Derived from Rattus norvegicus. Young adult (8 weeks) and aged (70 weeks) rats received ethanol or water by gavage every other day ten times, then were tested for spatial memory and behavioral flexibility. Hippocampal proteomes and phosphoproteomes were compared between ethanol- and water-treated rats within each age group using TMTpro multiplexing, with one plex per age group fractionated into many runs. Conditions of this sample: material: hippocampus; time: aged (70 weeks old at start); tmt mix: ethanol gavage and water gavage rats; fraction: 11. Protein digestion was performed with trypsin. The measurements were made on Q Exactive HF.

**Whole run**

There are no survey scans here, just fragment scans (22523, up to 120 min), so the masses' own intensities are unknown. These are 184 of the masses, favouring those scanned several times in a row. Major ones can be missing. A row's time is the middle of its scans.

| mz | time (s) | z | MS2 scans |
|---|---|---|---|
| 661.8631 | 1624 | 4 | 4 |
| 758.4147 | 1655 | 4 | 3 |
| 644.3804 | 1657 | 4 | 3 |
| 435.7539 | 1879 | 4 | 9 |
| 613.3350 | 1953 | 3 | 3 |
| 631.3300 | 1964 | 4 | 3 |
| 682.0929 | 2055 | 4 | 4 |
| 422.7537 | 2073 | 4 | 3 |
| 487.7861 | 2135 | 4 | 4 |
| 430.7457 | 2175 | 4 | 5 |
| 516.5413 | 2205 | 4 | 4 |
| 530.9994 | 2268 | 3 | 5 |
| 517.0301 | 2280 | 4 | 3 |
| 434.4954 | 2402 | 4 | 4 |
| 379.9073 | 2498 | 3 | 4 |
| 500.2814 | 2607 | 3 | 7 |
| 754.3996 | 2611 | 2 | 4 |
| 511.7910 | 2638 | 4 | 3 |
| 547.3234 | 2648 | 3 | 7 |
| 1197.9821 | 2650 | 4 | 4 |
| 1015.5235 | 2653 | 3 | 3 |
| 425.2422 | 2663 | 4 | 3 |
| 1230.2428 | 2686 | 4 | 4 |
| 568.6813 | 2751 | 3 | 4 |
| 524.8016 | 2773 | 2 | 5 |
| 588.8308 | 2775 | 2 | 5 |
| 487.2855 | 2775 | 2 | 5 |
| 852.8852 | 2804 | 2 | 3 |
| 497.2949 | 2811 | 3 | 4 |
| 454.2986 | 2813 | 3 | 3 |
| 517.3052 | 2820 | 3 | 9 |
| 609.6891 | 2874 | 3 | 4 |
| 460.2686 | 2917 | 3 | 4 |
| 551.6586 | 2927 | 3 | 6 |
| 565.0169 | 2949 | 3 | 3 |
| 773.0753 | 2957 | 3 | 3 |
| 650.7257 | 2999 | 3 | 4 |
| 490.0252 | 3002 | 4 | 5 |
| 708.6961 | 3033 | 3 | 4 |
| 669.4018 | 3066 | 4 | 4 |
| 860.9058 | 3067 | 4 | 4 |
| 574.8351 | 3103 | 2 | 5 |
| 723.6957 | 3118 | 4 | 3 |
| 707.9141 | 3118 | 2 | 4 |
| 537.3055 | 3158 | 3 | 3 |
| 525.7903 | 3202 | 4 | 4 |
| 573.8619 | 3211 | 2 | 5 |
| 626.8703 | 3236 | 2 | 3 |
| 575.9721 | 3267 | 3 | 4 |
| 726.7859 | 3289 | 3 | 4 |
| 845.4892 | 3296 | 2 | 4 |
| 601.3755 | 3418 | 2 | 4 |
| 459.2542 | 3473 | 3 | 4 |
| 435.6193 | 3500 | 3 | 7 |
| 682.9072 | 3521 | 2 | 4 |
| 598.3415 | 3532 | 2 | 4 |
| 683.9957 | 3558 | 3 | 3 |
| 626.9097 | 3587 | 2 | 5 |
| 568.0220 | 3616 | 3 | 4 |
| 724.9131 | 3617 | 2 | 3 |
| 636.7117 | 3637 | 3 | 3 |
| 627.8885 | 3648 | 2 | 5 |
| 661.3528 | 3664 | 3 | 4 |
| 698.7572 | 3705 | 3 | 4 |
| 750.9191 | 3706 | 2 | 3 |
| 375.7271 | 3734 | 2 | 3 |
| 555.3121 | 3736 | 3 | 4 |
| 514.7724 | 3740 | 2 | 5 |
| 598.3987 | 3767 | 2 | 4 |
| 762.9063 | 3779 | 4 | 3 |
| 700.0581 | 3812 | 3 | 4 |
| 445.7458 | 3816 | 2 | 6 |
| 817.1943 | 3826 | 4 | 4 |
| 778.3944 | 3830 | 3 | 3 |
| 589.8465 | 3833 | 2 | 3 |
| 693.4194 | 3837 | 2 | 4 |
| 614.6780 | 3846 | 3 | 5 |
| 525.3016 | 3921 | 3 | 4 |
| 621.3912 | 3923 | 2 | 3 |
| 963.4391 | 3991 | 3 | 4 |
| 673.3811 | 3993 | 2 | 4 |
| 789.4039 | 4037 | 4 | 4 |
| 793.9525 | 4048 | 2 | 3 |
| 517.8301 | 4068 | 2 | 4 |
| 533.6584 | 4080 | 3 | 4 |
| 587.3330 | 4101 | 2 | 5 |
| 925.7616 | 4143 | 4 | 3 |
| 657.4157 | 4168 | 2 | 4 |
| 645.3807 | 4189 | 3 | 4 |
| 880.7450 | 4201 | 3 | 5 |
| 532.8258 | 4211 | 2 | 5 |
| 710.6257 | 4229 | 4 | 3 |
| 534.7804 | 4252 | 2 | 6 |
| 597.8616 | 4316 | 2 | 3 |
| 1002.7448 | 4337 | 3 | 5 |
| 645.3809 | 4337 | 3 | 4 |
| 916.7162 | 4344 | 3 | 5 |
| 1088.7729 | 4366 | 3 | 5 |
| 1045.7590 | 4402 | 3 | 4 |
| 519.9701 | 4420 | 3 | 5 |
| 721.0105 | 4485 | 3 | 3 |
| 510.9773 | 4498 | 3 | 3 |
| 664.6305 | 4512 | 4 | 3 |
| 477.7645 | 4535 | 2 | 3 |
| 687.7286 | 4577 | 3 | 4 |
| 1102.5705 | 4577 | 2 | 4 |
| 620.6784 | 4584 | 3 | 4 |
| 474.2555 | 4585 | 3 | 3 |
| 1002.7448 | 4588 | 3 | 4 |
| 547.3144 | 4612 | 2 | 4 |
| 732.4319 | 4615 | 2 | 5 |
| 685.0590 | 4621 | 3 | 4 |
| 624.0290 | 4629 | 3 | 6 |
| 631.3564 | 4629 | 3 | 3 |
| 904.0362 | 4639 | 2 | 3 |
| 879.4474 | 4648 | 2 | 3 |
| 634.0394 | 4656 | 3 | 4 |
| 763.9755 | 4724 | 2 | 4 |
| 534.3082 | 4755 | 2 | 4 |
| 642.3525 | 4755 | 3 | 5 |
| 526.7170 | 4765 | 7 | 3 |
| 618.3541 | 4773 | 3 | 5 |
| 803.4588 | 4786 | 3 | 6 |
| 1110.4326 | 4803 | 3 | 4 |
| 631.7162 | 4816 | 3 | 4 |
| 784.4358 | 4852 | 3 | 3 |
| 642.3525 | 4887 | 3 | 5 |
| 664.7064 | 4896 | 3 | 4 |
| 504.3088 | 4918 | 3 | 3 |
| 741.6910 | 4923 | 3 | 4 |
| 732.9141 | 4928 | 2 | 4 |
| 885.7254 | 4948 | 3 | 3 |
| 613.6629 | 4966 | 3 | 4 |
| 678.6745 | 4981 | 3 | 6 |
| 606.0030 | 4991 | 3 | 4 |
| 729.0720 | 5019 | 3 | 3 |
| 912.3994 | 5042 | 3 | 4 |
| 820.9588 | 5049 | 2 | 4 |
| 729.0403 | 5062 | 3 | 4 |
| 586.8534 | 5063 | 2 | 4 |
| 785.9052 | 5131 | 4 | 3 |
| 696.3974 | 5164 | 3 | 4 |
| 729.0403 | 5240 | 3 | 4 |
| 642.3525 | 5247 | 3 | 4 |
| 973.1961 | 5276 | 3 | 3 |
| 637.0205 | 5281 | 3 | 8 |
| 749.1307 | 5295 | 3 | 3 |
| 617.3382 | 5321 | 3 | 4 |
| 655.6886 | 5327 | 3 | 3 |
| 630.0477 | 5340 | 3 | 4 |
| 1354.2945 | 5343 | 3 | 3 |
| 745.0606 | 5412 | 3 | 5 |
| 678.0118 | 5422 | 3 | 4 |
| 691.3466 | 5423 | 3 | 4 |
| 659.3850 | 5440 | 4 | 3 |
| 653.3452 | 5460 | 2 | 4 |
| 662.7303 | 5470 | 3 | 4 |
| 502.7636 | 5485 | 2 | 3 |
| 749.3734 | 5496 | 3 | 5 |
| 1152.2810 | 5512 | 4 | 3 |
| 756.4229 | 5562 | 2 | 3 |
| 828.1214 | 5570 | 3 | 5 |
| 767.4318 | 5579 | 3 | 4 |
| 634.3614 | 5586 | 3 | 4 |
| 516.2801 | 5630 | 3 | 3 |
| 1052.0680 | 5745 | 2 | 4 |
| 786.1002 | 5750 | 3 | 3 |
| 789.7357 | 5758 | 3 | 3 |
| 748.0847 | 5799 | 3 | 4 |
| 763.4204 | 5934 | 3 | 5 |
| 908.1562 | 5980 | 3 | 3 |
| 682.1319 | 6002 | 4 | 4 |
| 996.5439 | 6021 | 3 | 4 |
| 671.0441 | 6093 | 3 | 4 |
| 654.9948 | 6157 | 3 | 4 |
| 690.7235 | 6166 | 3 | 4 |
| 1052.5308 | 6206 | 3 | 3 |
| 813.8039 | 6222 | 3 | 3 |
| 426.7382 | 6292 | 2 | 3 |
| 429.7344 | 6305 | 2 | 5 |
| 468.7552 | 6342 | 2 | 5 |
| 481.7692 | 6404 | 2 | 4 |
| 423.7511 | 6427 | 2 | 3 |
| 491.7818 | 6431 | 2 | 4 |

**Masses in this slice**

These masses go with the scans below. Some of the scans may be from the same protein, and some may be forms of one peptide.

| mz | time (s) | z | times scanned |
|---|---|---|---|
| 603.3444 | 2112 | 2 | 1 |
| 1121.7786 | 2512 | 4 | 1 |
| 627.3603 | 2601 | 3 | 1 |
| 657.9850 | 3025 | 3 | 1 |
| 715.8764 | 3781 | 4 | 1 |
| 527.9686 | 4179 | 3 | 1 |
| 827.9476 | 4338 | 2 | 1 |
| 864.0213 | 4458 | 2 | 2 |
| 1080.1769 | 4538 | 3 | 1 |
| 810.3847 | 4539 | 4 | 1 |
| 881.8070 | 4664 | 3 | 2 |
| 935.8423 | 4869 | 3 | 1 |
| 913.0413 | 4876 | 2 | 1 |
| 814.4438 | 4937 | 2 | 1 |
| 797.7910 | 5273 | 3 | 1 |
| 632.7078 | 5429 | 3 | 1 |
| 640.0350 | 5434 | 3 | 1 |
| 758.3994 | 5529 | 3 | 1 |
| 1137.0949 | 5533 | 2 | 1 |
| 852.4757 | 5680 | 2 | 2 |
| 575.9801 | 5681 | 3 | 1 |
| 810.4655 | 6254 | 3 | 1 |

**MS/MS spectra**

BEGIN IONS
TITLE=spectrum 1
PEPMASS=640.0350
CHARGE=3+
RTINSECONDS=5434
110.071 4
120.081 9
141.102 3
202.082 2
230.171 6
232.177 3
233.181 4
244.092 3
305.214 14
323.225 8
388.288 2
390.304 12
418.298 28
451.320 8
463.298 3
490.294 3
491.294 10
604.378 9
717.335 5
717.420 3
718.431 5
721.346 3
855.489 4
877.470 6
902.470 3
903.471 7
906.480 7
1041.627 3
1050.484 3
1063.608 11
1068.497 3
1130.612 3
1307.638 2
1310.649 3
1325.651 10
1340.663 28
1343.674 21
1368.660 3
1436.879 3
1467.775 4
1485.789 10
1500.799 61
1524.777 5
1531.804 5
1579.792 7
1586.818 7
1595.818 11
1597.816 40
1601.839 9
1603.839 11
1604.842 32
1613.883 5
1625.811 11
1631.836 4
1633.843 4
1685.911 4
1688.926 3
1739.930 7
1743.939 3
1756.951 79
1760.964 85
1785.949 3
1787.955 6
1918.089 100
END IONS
Peptide: no reliable match

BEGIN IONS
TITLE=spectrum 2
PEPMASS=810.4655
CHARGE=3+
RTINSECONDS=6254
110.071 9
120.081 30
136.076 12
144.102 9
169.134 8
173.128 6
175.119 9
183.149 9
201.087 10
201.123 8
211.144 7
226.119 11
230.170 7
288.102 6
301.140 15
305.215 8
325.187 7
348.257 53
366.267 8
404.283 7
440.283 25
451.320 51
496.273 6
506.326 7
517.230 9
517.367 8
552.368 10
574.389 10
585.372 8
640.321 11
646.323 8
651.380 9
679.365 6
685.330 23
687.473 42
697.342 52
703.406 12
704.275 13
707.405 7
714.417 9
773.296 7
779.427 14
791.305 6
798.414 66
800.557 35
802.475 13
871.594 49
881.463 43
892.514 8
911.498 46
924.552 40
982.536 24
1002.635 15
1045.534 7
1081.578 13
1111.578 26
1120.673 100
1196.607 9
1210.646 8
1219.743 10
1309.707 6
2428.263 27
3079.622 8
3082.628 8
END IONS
Peptide: (tmtpro)-YGC(cam)LLAEVVPVPIEVPLTR
Match probability: 0.99
Lower-ranked matches: nothing close
What each peak is:
immonium Y: 136.08
y1: 175.12
intact tag: 305.22
a1: 440.28
y5: 585.37
b3: 685.33
y6: 714.42
b4: 798.41
b5: 911.50
y8: 924.55
b6: 982.54
b7: 1111.58
y10: 1120.67
b8: 1210.65
y11: 1219.74
b9: 1309.71

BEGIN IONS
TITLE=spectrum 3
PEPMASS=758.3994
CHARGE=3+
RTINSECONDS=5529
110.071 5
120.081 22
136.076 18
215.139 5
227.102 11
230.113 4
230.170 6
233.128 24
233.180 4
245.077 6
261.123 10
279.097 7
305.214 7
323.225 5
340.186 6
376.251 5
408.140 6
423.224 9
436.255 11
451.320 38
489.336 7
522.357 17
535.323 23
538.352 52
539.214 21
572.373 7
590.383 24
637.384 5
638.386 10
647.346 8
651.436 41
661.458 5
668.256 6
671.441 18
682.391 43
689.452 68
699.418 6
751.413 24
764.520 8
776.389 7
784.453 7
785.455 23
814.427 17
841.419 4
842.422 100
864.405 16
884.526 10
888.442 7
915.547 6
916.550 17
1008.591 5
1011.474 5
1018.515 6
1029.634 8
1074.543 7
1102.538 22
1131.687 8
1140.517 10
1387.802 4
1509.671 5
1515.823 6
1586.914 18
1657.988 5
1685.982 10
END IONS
Peptide: (tmtpro)-MVFC(cam)PYYDEILSK(tmtpro)
Match probability: 0.99
Lower-ranked matches: nothing close
What each peak is:
immonium F: 120.08
immonium Y: 136.08
int PY-CO: 233.13
int DE: 245.08
int PY: 261.12
int YD: 279.10
intact tag: 305.21
int YDE: 408.14
b1: 436.26
y1: 451.32
b2: 535.32
y2: 538.35
int PYYD: 539.21
y3: 651.44
int PYYDE: 668.26
b3: 682.39
y4: 764.52
a4: 814.43
b4: 842.42
y6: 1008.59
a6: 1074.54
b6: 1102.54
b9: 1509.67

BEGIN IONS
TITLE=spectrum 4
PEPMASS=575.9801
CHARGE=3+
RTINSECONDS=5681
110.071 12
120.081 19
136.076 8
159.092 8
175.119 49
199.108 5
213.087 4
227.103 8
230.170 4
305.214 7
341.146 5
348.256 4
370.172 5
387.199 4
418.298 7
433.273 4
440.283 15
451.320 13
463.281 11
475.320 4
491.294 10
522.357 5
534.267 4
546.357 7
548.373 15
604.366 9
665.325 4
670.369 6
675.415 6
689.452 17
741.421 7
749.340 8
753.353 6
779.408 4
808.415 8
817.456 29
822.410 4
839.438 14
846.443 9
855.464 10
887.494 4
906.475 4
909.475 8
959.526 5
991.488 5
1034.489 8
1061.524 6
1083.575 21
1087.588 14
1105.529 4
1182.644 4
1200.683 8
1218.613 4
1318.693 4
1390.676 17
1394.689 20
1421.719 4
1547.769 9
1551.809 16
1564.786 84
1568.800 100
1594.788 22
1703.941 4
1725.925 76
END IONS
Peptide: (tmtpro)-WLAPDGLIFPDR + a sodium ion in place of a proton (+21.982 Da) (site open)
Match probability: 0.90
Lower-ranked matches: nothing close
What each peak is:
immonium F: 120.08
immonium W: 159.09
y1: 175.12
intact tag: 305.21
y3-NH3: 370.17
y3: 387.20
b1: 491.29
y4: 534.27
int PD(na)GLIF: 665.33
b3: 675.42
y7: 817.46
b5: 909.48
y9-NH3: 1034.49
y10-NH3: 1105.53
y11-NH3: 1218.61
b11: 1551.81
prec: 1725.93

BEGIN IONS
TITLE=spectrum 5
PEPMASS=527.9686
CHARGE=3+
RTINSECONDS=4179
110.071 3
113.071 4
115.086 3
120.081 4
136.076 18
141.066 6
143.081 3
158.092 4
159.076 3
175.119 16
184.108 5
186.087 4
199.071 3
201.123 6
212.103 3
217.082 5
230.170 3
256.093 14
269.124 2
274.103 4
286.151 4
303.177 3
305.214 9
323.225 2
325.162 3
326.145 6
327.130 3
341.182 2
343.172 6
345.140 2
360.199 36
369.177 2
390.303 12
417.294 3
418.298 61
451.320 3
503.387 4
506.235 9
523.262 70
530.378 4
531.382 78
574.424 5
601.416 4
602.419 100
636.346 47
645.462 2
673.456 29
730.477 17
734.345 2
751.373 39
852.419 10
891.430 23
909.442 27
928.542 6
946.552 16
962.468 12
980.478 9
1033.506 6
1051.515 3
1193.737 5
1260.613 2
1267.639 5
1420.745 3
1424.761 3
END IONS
Peptide: (tmtpro)-LLAAGTDLYGQR
Match probability: 0.99
Lower-ranked matches: nothing close
What each peak is:
int AA-CO: 115.09
immonium Y: 136.08
int GT-H2O: 141.07
int AA: 143.08
y1-NH3: 158.09
int GT: 159.08
y1: 175.12
int GQ: 186.09
int TD-H2O: 199.07
int TD: 217.08
int GTD-H2O: 256.09
int GTD: 274.10
y2-NH3: 286.15
y2: 303.18
intact tag: 305.21
y3-NH3: 343.17
int AGTD: 345.14
y3: 360.20
a1: 390.30
b1: 418.30
a2: 503.39
y4-NH3: 506.24
y4: 523.26
b2: 531.38
a3: 574.42
b3: 602.42
y5: 636.35
a4: 645.46
b4: 673.46
b5: 730.48
y6-NH3: 734.35
y6: 751.37
y7: 852.42
y8-H2O: 891.43
y8: 909.44
b7-H2O: 928.54
b7: 946.55
y9-H2O: 962.47
y9: 980.48
y10-H2O: 1033.51
y10: 1051.52

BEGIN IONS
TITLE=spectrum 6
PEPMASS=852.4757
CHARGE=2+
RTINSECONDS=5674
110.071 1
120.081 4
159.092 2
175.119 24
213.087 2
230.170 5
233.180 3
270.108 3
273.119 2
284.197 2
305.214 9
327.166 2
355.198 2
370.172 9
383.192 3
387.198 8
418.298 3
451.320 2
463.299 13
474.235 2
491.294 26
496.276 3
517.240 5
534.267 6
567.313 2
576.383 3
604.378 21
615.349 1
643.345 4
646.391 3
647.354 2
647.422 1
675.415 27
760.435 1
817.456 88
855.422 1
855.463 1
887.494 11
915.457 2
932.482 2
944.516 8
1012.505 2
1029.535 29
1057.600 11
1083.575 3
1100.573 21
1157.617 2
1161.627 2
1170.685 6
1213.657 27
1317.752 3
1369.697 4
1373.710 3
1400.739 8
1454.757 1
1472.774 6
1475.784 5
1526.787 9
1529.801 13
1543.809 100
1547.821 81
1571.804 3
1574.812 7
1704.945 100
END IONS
Against scan 4, this peptide measures about 21.98 Da lighter. Recurring here: that scan's b1, b3, y1, y3, y4 and y7. Shifted by that mass: scan 4's b5 to 887.49.
Peptide: (tmtpro)-WLAPDGLIFPDR
Match probability: 0.99
Lower-ranked matches: nothing close
What each peak is:
immonium F: 120.08
immonium W: 159.09
y1: 175.12
int PD: 213.09
int PDG: 270.11
y2-NH3: 273.12
int GLI: 284.20
intact tag: 305.21
y3-NH3: 370.17
int PDGL: 383.19
y3: 387.20
a1: 463.30
b1: 491.29
int PDGLI: 496.28
y4-NH3: 517.24
y4: 534.27
a2: 576.38
b2: 604.38
int PDGLIF: 643.35
y5: 647.35
a3: 647.42
b3: 675.42
y6: 760.44
y7: 817.46
b5: 887.49
y8-NH3: 915.46
y8: 932.48
b6: 944.52
y9-NH3: 1012.51
y9: 1029.54
b7: 1057.60
y10: 1100.57
b8: 1170.69
y11: 1213.66
b9: 1317.75

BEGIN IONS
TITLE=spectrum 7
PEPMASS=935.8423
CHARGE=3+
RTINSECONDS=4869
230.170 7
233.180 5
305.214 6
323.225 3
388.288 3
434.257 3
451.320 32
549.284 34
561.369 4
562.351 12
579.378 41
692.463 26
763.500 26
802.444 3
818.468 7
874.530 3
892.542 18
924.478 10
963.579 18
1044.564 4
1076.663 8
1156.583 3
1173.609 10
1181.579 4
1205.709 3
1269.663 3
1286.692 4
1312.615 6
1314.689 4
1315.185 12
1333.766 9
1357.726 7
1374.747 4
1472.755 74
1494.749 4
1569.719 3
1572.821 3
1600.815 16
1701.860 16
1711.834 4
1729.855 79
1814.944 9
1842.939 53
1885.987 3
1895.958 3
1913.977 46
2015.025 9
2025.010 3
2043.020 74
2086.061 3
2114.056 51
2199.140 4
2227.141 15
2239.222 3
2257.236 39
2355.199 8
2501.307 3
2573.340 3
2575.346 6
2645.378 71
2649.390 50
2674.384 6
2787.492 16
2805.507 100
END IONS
Peptide: (tmtpro)-EDIRPEEIADQELAEAIQK(tmtpro)
Match probability: 0.99
Lower-ranked matches: nothing close
What each peak is:
intact tag: 305.21
b1: 434.26
y1: 451.32
b2: 549.28
y2-H2O: 561.37
y2-NH3: 562.35
y2: 579.38
y3: 692.46
y4: 763.50
b4: 818.47
y5-H2O: 874.53
y5: 892.54
y6: 963.58
b6: 1044.56
y7: 1076.66
b7-NH3: 1156.58
b7: 1173.61
y8: 1205.71
b8-NH3: 1269.66
b8: 1286.69
y9: 1333.77
b9: 1357.73
b10: 1472.76
a11: 1572.82
b11: 1600.82
a12: 1701.86
b12-H2O: 1711.83
b12: 1729.86
a13: 1814.94
b13: 1842.94
a14: 1885.99
b14-H2O: 1895.96
b14: 1913.98
a15: 2015.03
b15-H2O: 2025.01
b15: 2043.02
a16: 2086.06
b16: 2114.06
a17: 2199.14
b17: 2227.14
y17-H2O: 2239.22
y17: 2257.24
b18: 2355.20
prec: 2805.51

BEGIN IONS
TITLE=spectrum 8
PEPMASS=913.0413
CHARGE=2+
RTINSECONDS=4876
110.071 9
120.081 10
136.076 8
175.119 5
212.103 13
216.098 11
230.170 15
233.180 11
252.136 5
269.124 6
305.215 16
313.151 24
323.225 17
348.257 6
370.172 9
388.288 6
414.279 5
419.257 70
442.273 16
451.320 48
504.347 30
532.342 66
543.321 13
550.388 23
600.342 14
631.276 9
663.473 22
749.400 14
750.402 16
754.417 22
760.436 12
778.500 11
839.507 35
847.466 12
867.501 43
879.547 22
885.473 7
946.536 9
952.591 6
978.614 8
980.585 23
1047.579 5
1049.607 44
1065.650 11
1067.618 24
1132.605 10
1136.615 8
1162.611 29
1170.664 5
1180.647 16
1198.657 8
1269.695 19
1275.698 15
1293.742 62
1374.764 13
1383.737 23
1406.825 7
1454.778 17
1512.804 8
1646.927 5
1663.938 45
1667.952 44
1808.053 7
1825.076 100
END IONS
Peptide: (tmtpro)-NIPMSVTDIVK(tmtpro)
Match probability: 0.99
Lower-ranked matches: nothing close
What each peak is:
intact tag: 305.22
b1: 419.26
y1: 451.32
a2: 504.35
b2: 532.34
y2: 550.39
int PMSVTD: 631.28
y3: 663.47
b4: 760.44
y4: 778.50
b5: 847.47
y5: 879.55
b6: 946.54
y6: 978.61
b7: 1047.58
y7: 1065.65
b8: 1162.61
b9: 1275.70
y9: 1293.74
b10: 1374.76
y10: 1406.83
prec: 1825.08

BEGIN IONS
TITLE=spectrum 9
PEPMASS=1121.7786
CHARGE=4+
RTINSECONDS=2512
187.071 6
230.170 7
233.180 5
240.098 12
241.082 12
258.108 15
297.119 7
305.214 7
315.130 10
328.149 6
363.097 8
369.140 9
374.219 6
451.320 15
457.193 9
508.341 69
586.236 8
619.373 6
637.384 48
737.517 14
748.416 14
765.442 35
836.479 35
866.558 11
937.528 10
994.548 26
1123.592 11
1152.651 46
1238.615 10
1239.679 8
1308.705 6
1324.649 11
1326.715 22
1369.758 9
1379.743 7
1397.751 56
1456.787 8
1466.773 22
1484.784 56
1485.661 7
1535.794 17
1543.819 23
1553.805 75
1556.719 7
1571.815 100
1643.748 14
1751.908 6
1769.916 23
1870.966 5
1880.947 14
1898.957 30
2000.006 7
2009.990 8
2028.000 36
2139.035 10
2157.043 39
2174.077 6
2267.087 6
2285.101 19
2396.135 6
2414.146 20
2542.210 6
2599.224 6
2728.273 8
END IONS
Peptide: (tmtpro)-K(tmtpro)EGGGDSSASSPTEEEQEQGEISAC(cam)SDEGTAQEGK(tmtpro)
Match probability: 0.99
Lower-ranked matches: nothing close
What each peak is:
int EG: 187.07
int EQ-H2O: 240.10
int EQ: 258.11
int EQG-H2O: 297.12
intact tag: 305.21
int EQG: 315.13
int PTE: 328.15
int C(cam)SD: 363.10
y4-H2O(2+): 374.22
y1: 451.32
int PTEE: 457.19
y2: 508.34
int PTEEE: 586.24
y3-H2O: 619.37
y3: 637.38
b1: 737.52
y4-NH3: 748.42
y4: 765.44
y5: 836.48
b2: 866.56
y6: 937.53
y7: 994.55
y8: 1123.59
b6: 1152.65
y9: 1238.62
b7: 1239.68
b8-H2O: 1308.71
b8: 1326.72
a9: 1369.76
b9-H2O: 1379.74
b9: 1397.75
a10: 1456.79
b10-H2O: 1466.77
b10: 1484.78
a11: 1543.82
b11-H2O: 1553.81
y12: 1556.72
b11: 1571.82
y13: 1643.75
b13-H2O: 1751.91
b13: 1769.92
a14: 1870.97
b14-H2O: 1880.95
b14: 1898.96
a15: 2000.01
b15-H2O: 2009.99
b15: 2028.00
b16-H2O: 2139.04
b16: 2157.04
b17-H2O: 2267.09
b17: 2285.10
b18-H2O: 2396.14
b18: 2414.15
b19: 2542.21
b20: 2599.22
b21: 2728.27

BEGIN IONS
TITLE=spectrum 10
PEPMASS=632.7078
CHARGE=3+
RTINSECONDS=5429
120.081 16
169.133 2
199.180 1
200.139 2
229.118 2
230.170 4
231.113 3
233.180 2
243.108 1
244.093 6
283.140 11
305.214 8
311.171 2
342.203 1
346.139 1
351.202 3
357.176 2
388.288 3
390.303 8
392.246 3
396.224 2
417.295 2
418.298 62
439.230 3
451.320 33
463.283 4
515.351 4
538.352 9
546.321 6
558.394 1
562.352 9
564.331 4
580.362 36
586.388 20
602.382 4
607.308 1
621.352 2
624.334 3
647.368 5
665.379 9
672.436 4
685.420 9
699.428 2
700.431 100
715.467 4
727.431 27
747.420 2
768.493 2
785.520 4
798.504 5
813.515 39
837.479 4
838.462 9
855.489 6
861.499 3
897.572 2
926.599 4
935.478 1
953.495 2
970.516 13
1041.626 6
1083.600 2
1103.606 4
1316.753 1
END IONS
Peptide: (tmtpro)-LPANLLDQFEK(tmtpro)
Match probability: 0.55
Lower-ranked matches: (tmtpro)-IPANLLDQFEK(tmtpro), 0.40
What each peak is for the leading candidate:
immonium F: 120.08
int LD: 229.12
int DQ: 244.09
int PAN: 283.14
intact tag: 305.21
int LLD: 342.20
int LDQ: 357.18
a1: 390.30
int PANL: 396.22
b1: 418.30
y1: 451.32
b2: 515.35
a3: 558.39
y2-H2O: 562.35
y2: 580.36
b3: 586.39
int PANLLD: 624.33
a4: 672.44
b4: 700.43
y3: 727.43
a5: 785.52
b5: 813.52
y4-H2O: 837.48
y4-NH3: 838.46
y4: 855.49
b6: 926.60
y5-NH3: 953.50
y5: 970.52
b7: 1041.63
y6: 1083.60
b9: 1316.75

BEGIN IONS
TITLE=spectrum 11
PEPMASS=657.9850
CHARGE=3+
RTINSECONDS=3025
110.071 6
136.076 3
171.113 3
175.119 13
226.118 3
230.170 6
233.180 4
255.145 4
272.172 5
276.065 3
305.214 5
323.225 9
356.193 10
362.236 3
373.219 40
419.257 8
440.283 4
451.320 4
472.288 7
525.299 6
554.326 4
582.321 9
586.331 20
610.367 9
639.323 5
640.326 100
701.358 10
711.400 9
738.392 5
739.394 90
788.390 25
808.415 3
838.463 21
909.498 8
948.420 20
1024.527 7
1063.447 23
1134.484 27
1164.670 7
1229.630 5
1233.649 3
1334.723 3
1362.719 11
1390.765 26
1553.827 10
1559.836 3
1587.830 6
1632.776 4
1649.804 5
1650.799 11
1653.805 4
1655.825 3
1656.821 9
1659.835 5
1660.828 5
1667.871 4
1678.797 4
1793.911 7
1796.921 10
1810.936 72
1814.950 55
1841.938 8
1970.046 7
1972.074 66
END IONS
Peptide: (tmtpro)-GYDVVADC(cam)SDNVPTR
Match probability: 0.98
Lower-ranked matches: nothing close
What each peak is:
immonium Y: 136.08
int VA: 171.11
y1: 175.12
int DC(cam): 276.07
intact tag: 305.21
y3-NH3: 356.19
b1: 362.24
y3: 373.22
y4: 472.29
b2: 525.30
y5: 586.33
b3: 640.33
y6: 701.36
a4: 711.40
b4: 739.39
y7: 788.39
b5: 838.46
b6: 909.50
y8: 948.42
b7: 1024.53
y9: 1063.45
y10: 1134.48

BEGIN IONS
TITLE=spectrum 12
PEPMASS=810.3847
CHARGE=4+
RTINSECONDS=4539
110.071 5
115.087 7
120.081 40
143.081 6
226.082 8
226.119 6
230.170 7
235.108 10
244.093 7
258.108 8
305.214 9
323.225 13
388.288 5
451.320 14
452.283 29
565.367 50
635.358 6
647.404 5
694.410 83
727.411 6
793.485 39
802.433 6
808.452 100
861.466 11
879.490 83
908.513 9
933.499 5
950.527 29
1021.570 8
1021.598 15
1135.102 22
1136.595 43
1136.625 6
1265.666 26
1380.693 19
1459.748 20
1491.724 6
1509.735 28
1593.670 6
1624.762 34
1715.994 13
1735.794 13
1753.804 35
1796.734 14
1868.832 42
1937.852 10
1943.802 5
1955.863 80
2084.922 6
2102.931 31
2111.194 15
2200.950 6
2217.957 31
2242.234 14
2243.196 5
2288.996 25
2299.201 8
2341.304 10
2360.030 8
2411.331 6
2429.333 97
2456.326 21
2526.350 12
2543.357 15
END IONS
Peptide: (tmtpro)-FLENAAADFSDEDEDEDIDGREK(tmtpro)
Match probability: 0.99
Lower-ranked matches: nothing close
What each peak is:
int AA-CO: 115.09
immonium F: 120.08
int AA: 143.08
int EN-H2O: 226.08
int FS: 235.11
int EN: 244.09
int AAD: 258.11
intact tag: 305.21
y1: 451.32
b1: 452.28
b2: 565.37
b3: 694.41
y4: 793.49
b4: 808.45
b5: 879.49
y5: 908.51
b6-NH3: 933.50
b6: 950.53
b7: 1021.57
y6: 1021.60
b8: 1136.60
y7: 1136.63
y8: 1265.67
y9: 1380.69
y10-H2O: 1491.72
y10: 1509.74
y11: 1624.76
y12-H2O: 1735.79
y12: 1753.80
y13: 1868.83
y14-H2O: 1937.85
y14: 1955.86
y16-NH3: 2200.95
y17: 2289.00
y18: 2360.03

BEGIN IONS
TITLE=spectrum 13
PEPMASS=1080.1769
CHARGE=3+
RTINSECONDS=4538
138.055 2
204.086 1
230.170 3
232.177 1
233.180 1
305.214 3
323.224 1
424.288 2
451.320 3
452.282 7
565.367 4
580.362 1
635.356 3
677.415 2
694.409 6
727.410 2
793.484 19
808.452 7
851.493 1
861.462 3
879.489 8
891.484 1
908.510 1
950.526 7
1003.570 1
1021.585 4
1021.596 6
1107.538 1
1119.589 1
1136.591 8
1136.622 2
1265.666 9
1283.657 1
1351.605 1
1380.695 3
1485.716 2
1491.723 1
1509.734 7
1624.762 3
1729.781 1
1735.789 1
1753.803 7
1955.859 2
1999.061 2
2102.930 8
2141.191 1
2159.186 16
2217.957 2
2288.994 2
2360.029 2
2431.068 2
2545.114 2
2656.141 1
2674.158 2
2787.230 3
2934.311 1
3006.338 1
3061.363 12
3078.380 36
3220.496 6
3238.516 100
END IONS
Same neutral mass as scan 12, in a different charge state and at about the same time. Recurring here: that scan's y8, y9, y10, y11, y12, y14, y17 and y18.
Peptide: (tmtpro)-FLENAAADFSDEDEDEDIDGREK(tmtpro)
Match probability: 0.99
Lower-ranked matches: nothing close
What each peak is:
intact tag: 305.21
a1: 424.29
y1: 451.32
b1: 452.28
b2: 565.37
y2: 580.36
b3: 694.41
y4: 793.48
b4: 808.45
a5: 851.49
b5: 879.49
y5-NH3: 891.48
y5: 908.51
b6: 950.53
y6: 1021.60
y7-NH3: 1119.59
b8: 1136.59
y7: 1136.62
y8: 1265.67
b9: 1283.66
y9: 1380.70
b11: 1485.72
y10-H2O: 1491.72
y10: 1509.73
y11: 1624.76
b13: 1729.78
y12-H2O: 1735.79
y12: 1753.80
y14: 1955.86
y17: 2288.99
y18: 2360.03
y19: 2431.07
y20: 2545.11
y21-H2O: 2656.14
y21: 2674.16
y22: 2787.23
prec: 3238.52

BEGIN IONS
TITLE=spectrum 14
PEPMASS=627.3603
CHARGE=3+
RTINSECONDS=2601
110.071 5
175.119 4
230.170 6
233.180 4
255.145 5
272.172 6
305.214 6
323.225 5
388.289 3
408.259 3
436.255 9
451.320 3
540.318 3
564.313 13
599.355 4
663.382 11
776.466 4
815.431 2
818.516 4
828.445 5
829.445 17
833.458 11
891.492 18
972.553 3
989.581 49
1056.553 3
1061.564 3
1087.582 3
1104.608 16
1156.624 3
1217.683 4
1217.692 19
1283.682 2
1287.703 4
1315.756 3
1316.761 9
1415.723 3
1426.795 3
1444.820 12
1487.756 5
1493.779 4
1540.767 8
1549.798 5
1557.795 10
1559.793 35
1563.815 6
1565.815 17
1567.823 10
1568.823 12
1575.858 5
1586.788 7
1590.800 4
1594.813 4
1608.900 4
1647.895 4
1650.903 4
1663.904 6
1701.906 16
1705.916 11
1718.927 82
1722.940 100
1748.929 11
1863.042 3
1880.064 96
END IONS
Peptide: (tmtpro)-MQVLN(deam)GNGGK(tmtpro)PR
Match probability: 0.99
Lower-ranked matches: nothing close
What each peak is:
y1: 175.12
y2-NH3: 255.15
y2: 272.17
intact tag: 305.21
a1: 408.26
b1: 436.26
b2: 564.31
b3: 663.38
b4: 776.47
y5: 818.52
b5: 891.49
y7-NH3: 972.55
y7: 989.58
y8-NH3: 1087.58
y8: 1104.61
y9: 1217.69
y10: 1316.76
y11: 1444.82
b10: 1608.90
prec: 1880.06

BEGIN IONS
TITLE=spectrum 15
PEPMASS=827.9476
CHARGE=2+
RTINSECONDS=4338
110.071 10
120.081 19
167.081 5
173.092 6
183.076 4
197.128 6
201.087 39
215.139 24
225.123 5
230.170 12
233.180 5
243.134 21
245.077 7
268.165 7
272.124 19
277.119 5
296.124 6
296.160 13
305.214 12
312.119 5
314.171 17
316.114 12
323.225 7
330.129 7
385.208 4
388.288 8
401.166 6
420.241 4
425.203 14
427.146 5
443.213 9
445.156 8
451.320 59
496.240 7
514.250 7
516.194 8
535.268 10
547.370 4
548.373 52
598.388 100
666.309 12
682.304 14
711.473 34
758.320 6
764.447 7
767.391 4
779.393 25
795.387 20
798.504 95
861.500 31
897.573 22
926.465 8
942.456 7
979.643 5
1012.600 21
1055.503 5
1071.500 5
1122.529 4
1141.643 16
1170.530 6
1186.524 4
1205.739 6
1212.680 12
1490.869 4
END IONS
Peptide: ELAEAEDVSIFK(tmtpro)
Match probability: 0.99
Lower-ranked matches: nothing close
What each peak is:
immonium F: 120.08
int AE-CO: 173.09
int AE-H2O: 183.08
int AE: 201.09
a2: 215.14
b2-H2O: 225.12
b2: 243.13
int ED: 245.08
int AEA: 272.12
b3-H2O: 296.16
intact tag: 305.21
int EAE-H2O: 312.12
b3: 314.17
int AED: 316.11
int EAE: 330.13
int LAEA: 385.21
int AEAE: 401.17
b4-H2O: 425.20
b4: 443.21
int EAED: 445.16
y1: 451.32
b5-H2O: 496.24
b5: 514.25
y2: 598.39
y3: 711.47
b7: 758.32
y4: 798.50
y5: 897.57
y6: 1012.60
y7: 1141.64
y8: 1212.68

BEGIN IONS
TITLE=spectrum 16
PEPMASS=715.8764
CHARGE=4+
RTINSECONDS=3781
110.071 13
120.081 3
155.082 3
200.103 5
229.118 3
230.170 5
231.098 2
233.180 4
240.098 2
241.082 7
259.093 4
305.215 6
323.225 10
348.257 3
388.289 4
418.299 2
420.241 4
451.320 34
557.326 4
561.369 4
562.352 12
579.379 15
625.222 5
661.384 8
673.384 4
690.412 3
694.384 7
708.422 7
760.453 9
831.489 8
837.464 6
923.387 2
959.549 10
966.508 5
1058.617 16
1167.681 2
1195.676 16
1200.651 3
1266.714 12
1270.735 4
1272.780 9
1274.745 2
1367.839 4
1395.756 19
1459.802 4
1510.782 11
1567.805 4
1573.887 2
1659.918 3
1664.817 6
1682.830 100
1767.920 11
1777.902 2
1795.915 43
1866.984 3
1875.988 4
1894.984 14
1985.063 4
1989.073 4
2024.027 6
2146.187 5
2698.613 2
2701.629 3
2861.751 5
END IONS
Peptide: (tmtpro)-DLGAVAQVHAEN(deam)GDIVEEEQK(tmtpro)
Match probability: 0.98
Lower-ranked matches: nothing close
What each peak is:
immonium H: 110.07
int AQ: 200.10
int DI: 229.12
int EE-CO: 231.10
int EE-H2O: 241.08
int EE: 259.09
intact tag: 305.22
b1: 420.24
y1: 451.32
y2-H2O: 561.37
a3: 562.35
y2: 579.38
b4: 661.38
y3-H2O: 690.41
y3: 708.42
b5: 760.45
b6: 831.49
y4: 837.46
b7: 959.55
y5: 966.51
b8: 1058.62
a9: 1167.68
b9: 1195.68
b10: 1266.71
b11: 1395.76
b12: 1510.78
b13: 1567.81
b14-H2O: 1664.82
b14: 1682.83
a15: 1767.92
b15-H2O: 1777.90
b15: 1795.92
a16: 1866.98
b16: 1894.98
b17: 2024.03

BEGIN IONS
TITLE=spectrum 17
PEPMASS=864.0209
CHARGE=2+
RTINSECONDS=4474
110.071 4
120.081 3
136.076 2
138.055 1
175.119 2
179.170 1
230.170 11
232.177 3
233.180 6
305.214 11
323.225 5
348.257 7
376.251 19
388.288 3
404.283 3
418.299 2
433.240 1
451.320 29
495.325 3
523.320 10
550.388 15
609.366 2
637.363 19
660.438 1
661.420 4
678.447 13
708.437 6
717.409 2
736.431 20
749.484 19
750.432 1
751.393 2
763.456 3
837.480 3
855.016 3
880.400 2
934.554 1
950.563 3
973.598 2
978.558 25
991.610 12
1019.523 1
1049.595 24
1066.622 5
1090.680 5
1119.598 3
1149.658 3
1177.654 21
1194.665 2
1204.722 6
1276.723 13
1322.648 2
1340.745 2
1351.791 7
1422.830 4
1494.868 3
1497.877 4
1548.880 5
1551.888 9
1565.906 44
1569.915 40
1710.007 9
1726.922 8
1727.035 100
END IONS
Peptide: (tmtpro)-AFNVELAQVK(tmtpro)
Match probability: 0.99
Lower-ranked matches: nothing close
What each peak is:
immonium F: 120.08
intact tag: 305.21
a1: 348.26
b1: 376.25
y1: 451.32
a2: 495.33
b2: 523.32
y2: 550.39
a3: 609.37
b3: 637.36
y3-H2O: 660.44
y3-NH3: 661.42
y3: 678.45
a4: 708.44
b4: 736.43
y4: 749.48
prec-H2O(2+): 855.02
a6: 950.56
y6-H2O: 973.60
b6: 978.56
y6: 991.61
b7: 1049.60
y7: 1090.68
a8: 1149.66
b8: 1177.65
y8: 1204.72
b9: 1276.72
y9: 1351.79
prec: 1727.04

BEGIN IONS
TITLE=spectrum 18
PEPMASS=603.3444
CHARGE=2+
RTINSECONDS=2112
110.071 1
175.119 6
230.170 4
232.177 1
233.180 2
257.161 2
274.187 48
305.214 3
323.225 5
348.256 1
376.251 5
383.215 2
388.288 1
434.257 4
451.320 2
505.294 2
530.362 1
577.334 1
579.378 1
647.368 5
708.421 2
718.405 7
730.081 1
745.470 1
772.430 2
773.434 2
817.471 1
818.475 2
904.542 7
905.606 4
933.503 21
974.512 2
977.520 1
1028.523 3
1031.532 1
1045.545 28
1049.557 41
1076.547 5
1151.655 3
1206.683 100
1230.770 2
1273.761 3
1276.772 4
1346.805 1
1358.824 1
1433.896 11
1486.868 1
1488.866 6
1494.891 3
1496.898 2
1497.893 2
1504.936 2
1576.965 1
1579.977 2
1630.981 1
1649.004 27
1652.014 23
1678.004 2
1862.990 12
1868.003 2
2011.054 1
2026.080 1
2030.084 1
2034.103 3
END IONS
Peptide: (tmtpro)-EAAAAVDVR
Match probability: 0.99
Lower-ranked matches: nothing close
What each peak is:
y1: 175.12
y2-NH3: 257.16
y2: 274.19
intact tag: 305.21
b1: 434.26
b2: 505.29
b4: 647.37
b5: 718.41
y8: 772.43
b6: 817.47

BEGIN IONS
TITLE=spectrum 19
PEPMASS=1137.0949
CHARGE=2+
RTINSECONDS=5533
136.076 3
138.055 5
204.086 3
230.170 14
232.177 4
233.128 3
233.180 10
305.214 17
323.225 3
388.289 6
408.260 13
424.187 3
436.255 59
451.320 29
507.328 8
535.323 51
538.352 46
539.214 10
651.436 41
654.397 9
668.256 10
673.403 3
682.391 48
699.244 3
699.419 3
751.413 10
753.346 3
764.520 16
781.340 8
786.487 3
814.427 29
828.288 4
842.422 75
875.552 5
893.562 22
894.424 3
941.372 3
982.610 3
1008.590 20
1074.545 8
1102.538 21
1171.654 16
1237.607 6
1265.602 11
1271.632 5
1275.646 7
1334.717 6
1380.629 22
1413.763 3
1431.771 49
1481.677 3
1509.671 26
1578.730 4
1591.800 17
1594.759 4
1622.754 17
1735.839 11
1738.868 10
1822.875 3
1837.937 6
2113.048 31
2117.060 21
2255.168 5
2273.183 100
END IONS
Same neutral mass as scan 3, in a different charge state and at about the same time. The peaks in common include scan 3's b4, b6, b9, y1, y2, y3, y4 and y6.
Peptide: (tmtpro)-MVFC(cam)PYYDEILSK(tmtpro)
Match probability: 0.99
Lower-ranked matches: nothing close
What each peak is:
immonium Y: 136.08
intact tag: 305.21
a1: 408.26
int PYY: 424.19
b1: 436.26
y1: 451.32
a2: 507.33
b2: 535.32
y2: 538.35
int PYYD: 539.21
y3: 651.44
a3: 654.40
int PYYDE: 668.26
b3: 682.39
y4: 764.52
int PYYDEI: 781.34
a4: 814.43
b4: 842.42
y5-H2O: 875.55
y5: 893.56
y6: 1008.59
a6: 1074.55
b6: 1102.54
y7: 1171.65
a7: 1237.61
b7: 1265.60
y8: 1334.72
b8: 1380.63
y9-H2O: 1413.76
y9: 1431.77
a9: 1481.68
b9: 1509.67
y10: 1591.80
a10: 1594.76
b10: 1622.75
b11: 1735.84
y11: 1738.87
b12: 1822.88
y12: 1837.94
prec: 2273.18

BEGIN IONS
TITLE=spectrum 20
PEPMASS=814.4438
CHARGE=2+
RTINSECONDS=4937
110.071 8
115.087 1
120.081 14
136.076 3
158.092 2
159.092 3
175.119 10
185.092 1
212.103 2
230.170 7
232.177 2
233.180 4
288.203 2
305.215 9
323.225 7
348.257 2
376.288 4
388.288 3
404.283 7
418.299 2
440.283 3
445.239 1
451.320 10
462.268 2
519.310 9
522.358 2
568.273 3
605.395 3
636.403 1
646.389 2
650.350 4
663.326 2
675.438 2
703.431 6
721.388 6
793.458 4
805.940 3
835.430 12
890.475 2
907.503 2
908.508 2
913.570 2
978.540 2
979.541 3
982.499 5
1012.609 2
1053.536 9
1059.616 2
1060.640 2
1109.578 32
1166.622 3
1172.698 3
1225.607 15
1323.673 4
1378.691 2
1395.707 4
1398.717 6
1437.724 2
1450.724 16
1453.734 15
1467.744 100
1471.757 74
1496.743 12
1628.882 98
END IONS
Peptide: (tmtpro)-VDMANFAISSIR
Match probability: 0.99
Lower-ranked matches: nothing close
What each peak is:
immonium F: 120.08
y1-NH3: 158.09
y1: 175.12
y2: 288.20
intact tag: 305.22
a1: 376.29
b1: 404.28
y4-NH3: 445.24
y4: 462.27
b2: 519.31
y6: 646.39
b3: 650.35
b4: 721.39
y7: 793.46
b5: 835.43
y8-NH3: 890.48
y8: 907.50
y9: 978.54
b6: 982.50
b7: 1053.54
y10: 1109.58
b8: 1166.62

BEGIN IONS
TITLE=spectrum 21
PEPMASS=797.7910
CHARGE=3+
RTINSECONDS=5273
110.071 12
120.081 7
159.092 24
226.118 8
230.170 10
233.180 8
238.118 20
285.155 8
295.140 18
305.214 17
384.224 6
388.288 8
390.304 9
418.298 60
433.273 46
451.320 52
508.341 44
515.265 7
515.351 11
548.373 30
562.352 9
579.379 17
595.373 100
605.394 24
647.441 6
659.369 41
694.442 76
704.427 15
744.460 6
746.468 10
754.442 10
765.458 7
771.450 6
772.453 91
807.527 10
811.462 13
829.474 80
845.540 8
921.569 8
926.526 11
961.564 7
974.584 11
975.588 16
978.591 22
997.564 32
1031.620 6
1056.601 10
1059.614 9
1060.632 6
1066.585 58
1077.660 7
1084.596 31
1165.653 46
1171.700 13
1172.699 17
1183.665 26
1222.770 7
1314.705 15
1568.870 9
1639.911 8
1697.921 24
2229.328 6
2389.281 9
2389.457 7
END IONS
Peptide: (tmtpro)-QPEIGPASVMVGNLVSGK(tmtpro)
Match probability: 0.99
Lower-ranked matches: nothing close
What each peak is:
int GPA: 226.12
int GNL: 285.16
intact tag: 305.21
int VGNL: 384.22
b1: 433.27
y1: 451.32
y2: 508.34
y3: 595.37
b3: 659.37
y4: 694.44
a4: 744.46
b4-H2O: 754.44
b4: 772.45
y5: 807.53
b5-H2O: 811.46
b5: 829.47
y6: 921.57
b6: 926.53
y7-NH3: 961.56
y7: 978.59
b7: 997.56
a8: 1056.60
y8-NH3: 1060.63
b8-H2O: 1066.59
y8: 1077.66
b8: 1084.60
b9-H2O: 1165.65
b9: 1183.67
b10: 1314.71
b14: 1697.92
Likely also present: (tmtpro)-ITVQVEPVC(cam)GVGVVVPK(tmtpro), charge 3, m/z 796.81; its peaks: y2 548.37, y3 647.44, b4 746.47, b5 845.54, b6 974.58

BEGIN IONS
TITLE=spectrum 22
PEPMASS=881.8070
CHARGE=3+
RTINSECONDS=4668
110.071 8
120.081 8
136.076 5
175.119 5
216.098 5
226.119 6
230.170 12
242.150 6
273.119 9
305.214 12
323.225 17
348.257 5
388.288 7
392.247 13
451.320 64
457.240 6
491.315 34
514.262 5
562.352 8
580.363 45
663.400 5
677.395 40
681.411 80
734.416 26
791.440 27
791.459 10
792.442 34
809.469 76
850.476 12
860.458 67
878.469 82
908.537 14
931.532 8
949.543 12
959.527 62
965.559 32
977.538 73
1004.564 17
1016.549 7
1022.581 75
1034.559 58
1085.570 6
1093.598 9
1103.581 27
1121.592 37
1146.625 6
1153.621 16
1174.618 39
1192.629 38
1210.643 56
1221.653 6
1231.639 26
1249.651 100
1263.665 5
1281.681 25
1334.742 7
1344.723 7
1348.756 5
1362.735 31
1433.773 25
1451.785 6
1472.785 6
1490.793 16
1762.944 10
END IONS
Peptide: (tmtpro)-SVWGGSVGSAGLAGMGGVQTEK(tmtpro)
Match probability: 0.99
Lower-ranked matches: nothing close
What each peak is:
int GSA: 216.10
int AGL: 242.15
int GSAG: 273.12
intact tag: 305.21
b1: 392.25
y1: 451.32
b2: 491.32
y2-H2O: 562.35
y2: 580.36
y3-H2O: 663.40
b3: 677.40
y3: 681.41
b4: 734.42
b5: 791.44
y4-H2O: 791.46
y4-NH3: 792.44
y4: 809.47
a6: 850.48
b6-H2O: 860.46
b6: 878.47
y5: 908.54
a7: 949.54
b7-H2O: 959.53
y6: 965.56
b7: 977.54
y7-H2O: 1004.56
b8-H2O: 1016.55
y7: 1022.58
b8: 1034.56
a9: 1093.60
b9-H2O: 1103.58
b9: 1121.59
y8: 1153.62
b10-H2O: 1174.62
b10: 1192.63
y9: 1210.64
a11: 1221.65
b11-H2O: 1231.64
b11: 1249.65
y10-H2O: 1263.67
y10: 1281.68
a12: 1334.74
b12-H2O: 1344.72
b12: 1362.74
b13: 1433.77
y12: 1451.79
b14-H2O: 1472.79
b14: 1490.79

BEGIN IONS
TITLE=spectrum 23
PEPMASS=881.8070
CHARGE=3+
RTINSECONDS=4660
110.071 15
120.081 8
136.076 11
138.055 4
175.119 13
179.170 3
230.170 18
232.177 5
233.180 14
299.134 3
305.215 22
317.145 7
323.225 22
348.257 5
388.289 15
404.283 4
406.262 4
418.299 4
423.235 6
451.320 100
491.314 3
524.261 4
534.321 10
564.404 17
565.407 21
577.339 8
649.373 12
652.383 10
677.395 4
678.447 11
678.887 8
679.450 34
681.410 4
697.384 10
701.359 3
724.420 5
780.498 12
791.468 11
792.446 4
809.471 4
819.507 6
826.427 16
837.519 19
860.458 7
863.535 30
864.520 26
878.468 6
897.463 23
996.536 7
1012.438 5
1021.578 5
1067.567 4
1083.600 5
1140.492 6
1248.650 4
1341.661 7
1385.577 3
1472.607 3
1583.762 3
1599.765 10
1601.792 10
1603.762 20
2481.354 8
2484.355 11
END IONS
The same precursor as scan 22 and at about the same time. Shared peaks include that scan's b2, b3, b6, y1, y3 and y4.
Peptide: (tmtpro)-SVWGGSVGSAGLAGMGGVQTEK(tmtpro)
Match probability: 0.90
Lower-ranked matches: nothing close
What each peak is:
intact tag: 305.22
y1: 451.32
b2: 491.31
b3: 677.40
y3: 681.41
y4-NH3: 792.45
y4: 809.47
b6-H2O: 860.46
b6: 878.47

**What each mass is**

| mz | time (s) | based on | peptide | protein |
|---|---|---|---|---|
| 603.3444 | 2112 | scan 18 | (tmtpro)-EAAAAVDVR | Dip2c |
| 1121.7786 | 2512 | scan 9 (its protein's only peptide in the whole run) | (tmtpro)-K(tmtpro)EGGGDSSASSPTEEEQEQGEISAC(cam)SDEGTAQEGK(tmtpro) | Marcksl1 (rests on one peptide) |
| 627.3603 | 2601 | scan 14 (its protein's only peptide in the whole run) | (tmtpro)-MQVLN(deam)GNGGK(tmtpro)PR | Cnksr2 (rests on one peptide) |
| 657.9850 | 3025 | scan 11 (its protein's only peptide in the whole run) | (tmtpro)-GYDVVADC(cam)SDNVPTR | Mocs3 (rests on one peptide) |
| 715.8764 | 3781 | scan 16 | (tmtpro)-DLGAVAQVHAEN(deam)GDIVEEEQK(tmtpro) | Dpysl4 |
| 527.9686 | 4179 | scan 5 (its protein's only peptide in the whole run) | (tmtpro)-LLAAGTDLYGQR | Gfod1 (rests on one peptide) |
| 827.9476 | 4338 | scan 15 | ELAEAEDVSIFK(tmtpro) | Atp5me |
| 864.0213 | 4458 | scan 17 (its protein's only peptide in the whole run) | (tmtpro)-AFNVELAQVK(tmtpro) | Ndufaf6 (rests on one peptide) |
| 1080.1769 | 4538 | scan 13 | (tmtpro)-FLENAAADFSDEDEDEDIDGREK(tmtpro) | Strn |
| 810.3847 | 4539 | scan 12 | (tmtpro)-FLENAAADFSDEDEDEDIDGREK(tmtpro) | Strn |
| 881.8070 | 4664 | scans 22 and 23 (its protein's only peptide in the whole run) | (tmtpro)-SVWGGSVGSAGLAGMGGVQTEK(tmtpro) | Krt18 (or a close relative) (rests on one peptide) |
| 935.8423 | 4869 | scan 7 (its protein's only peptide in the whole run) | (tmtpro)-EDIRPEEIADQELAEAIQK(tmtpro) | Ddi2 (rests on one peptide) |
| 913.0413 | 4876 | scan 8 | (tmtpro)-NIPMSVTDIVK(tmtpro) | Dnajb4 |
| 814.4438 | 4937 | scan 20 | (tmtpro)-VDMANFAISSIR | Tcp11l1 |
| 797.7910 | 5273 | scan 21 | (tmtpro)-QPEIGPASVMVGNLVSGK(tmtpro) | Dip2c |
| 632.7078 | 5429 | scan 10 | (tmtpro)-LPANLLDQFEK(tmtpro) (I or L uncertain) | Dlgap2 (or a close relative) |
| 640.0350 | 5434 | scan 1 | unknown | - |
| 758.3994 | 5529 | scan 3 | (tmtpro)-MVFC(cam)PYYDEILSK(tmtpro) | Tcp11l1 |
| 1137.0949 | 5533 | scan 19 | (tmtpro)-MVFC(cam)PYYDEILSK(tmtpro) | Tcp11l1 |
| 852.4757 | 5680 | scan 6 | (tmtpro)-WLAPDGLIFPDR | Prmt1 |
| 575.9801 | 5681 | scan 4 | (tmtpro)-WLAPDGLIFPDR and a sodium ion in place of a proton (+21.982 Da), position not fixed by the fragments | Prmt1 |
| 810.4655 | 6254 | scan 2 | (tmtpro)-YGC(cam)LLAEVVPVPIEVPLTR | Dip2c |

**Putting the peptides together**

- Scans 2, 18 and 21: 3 peptides of Disco-interacting protein 2 homolog C (Dip2c, D3ZZB0). These scans cover residues 457-475, 986-1003 and 1158-1166 of its 1616 residues.
- Scans 3, 19 and 20: 2 peptides of Similar to RIKEN cDNA C130096D04 gene (Predicted) (Tcp11l1, A6HNU7). These scans cover residues 224-235 and 492-504 of its 509 residues.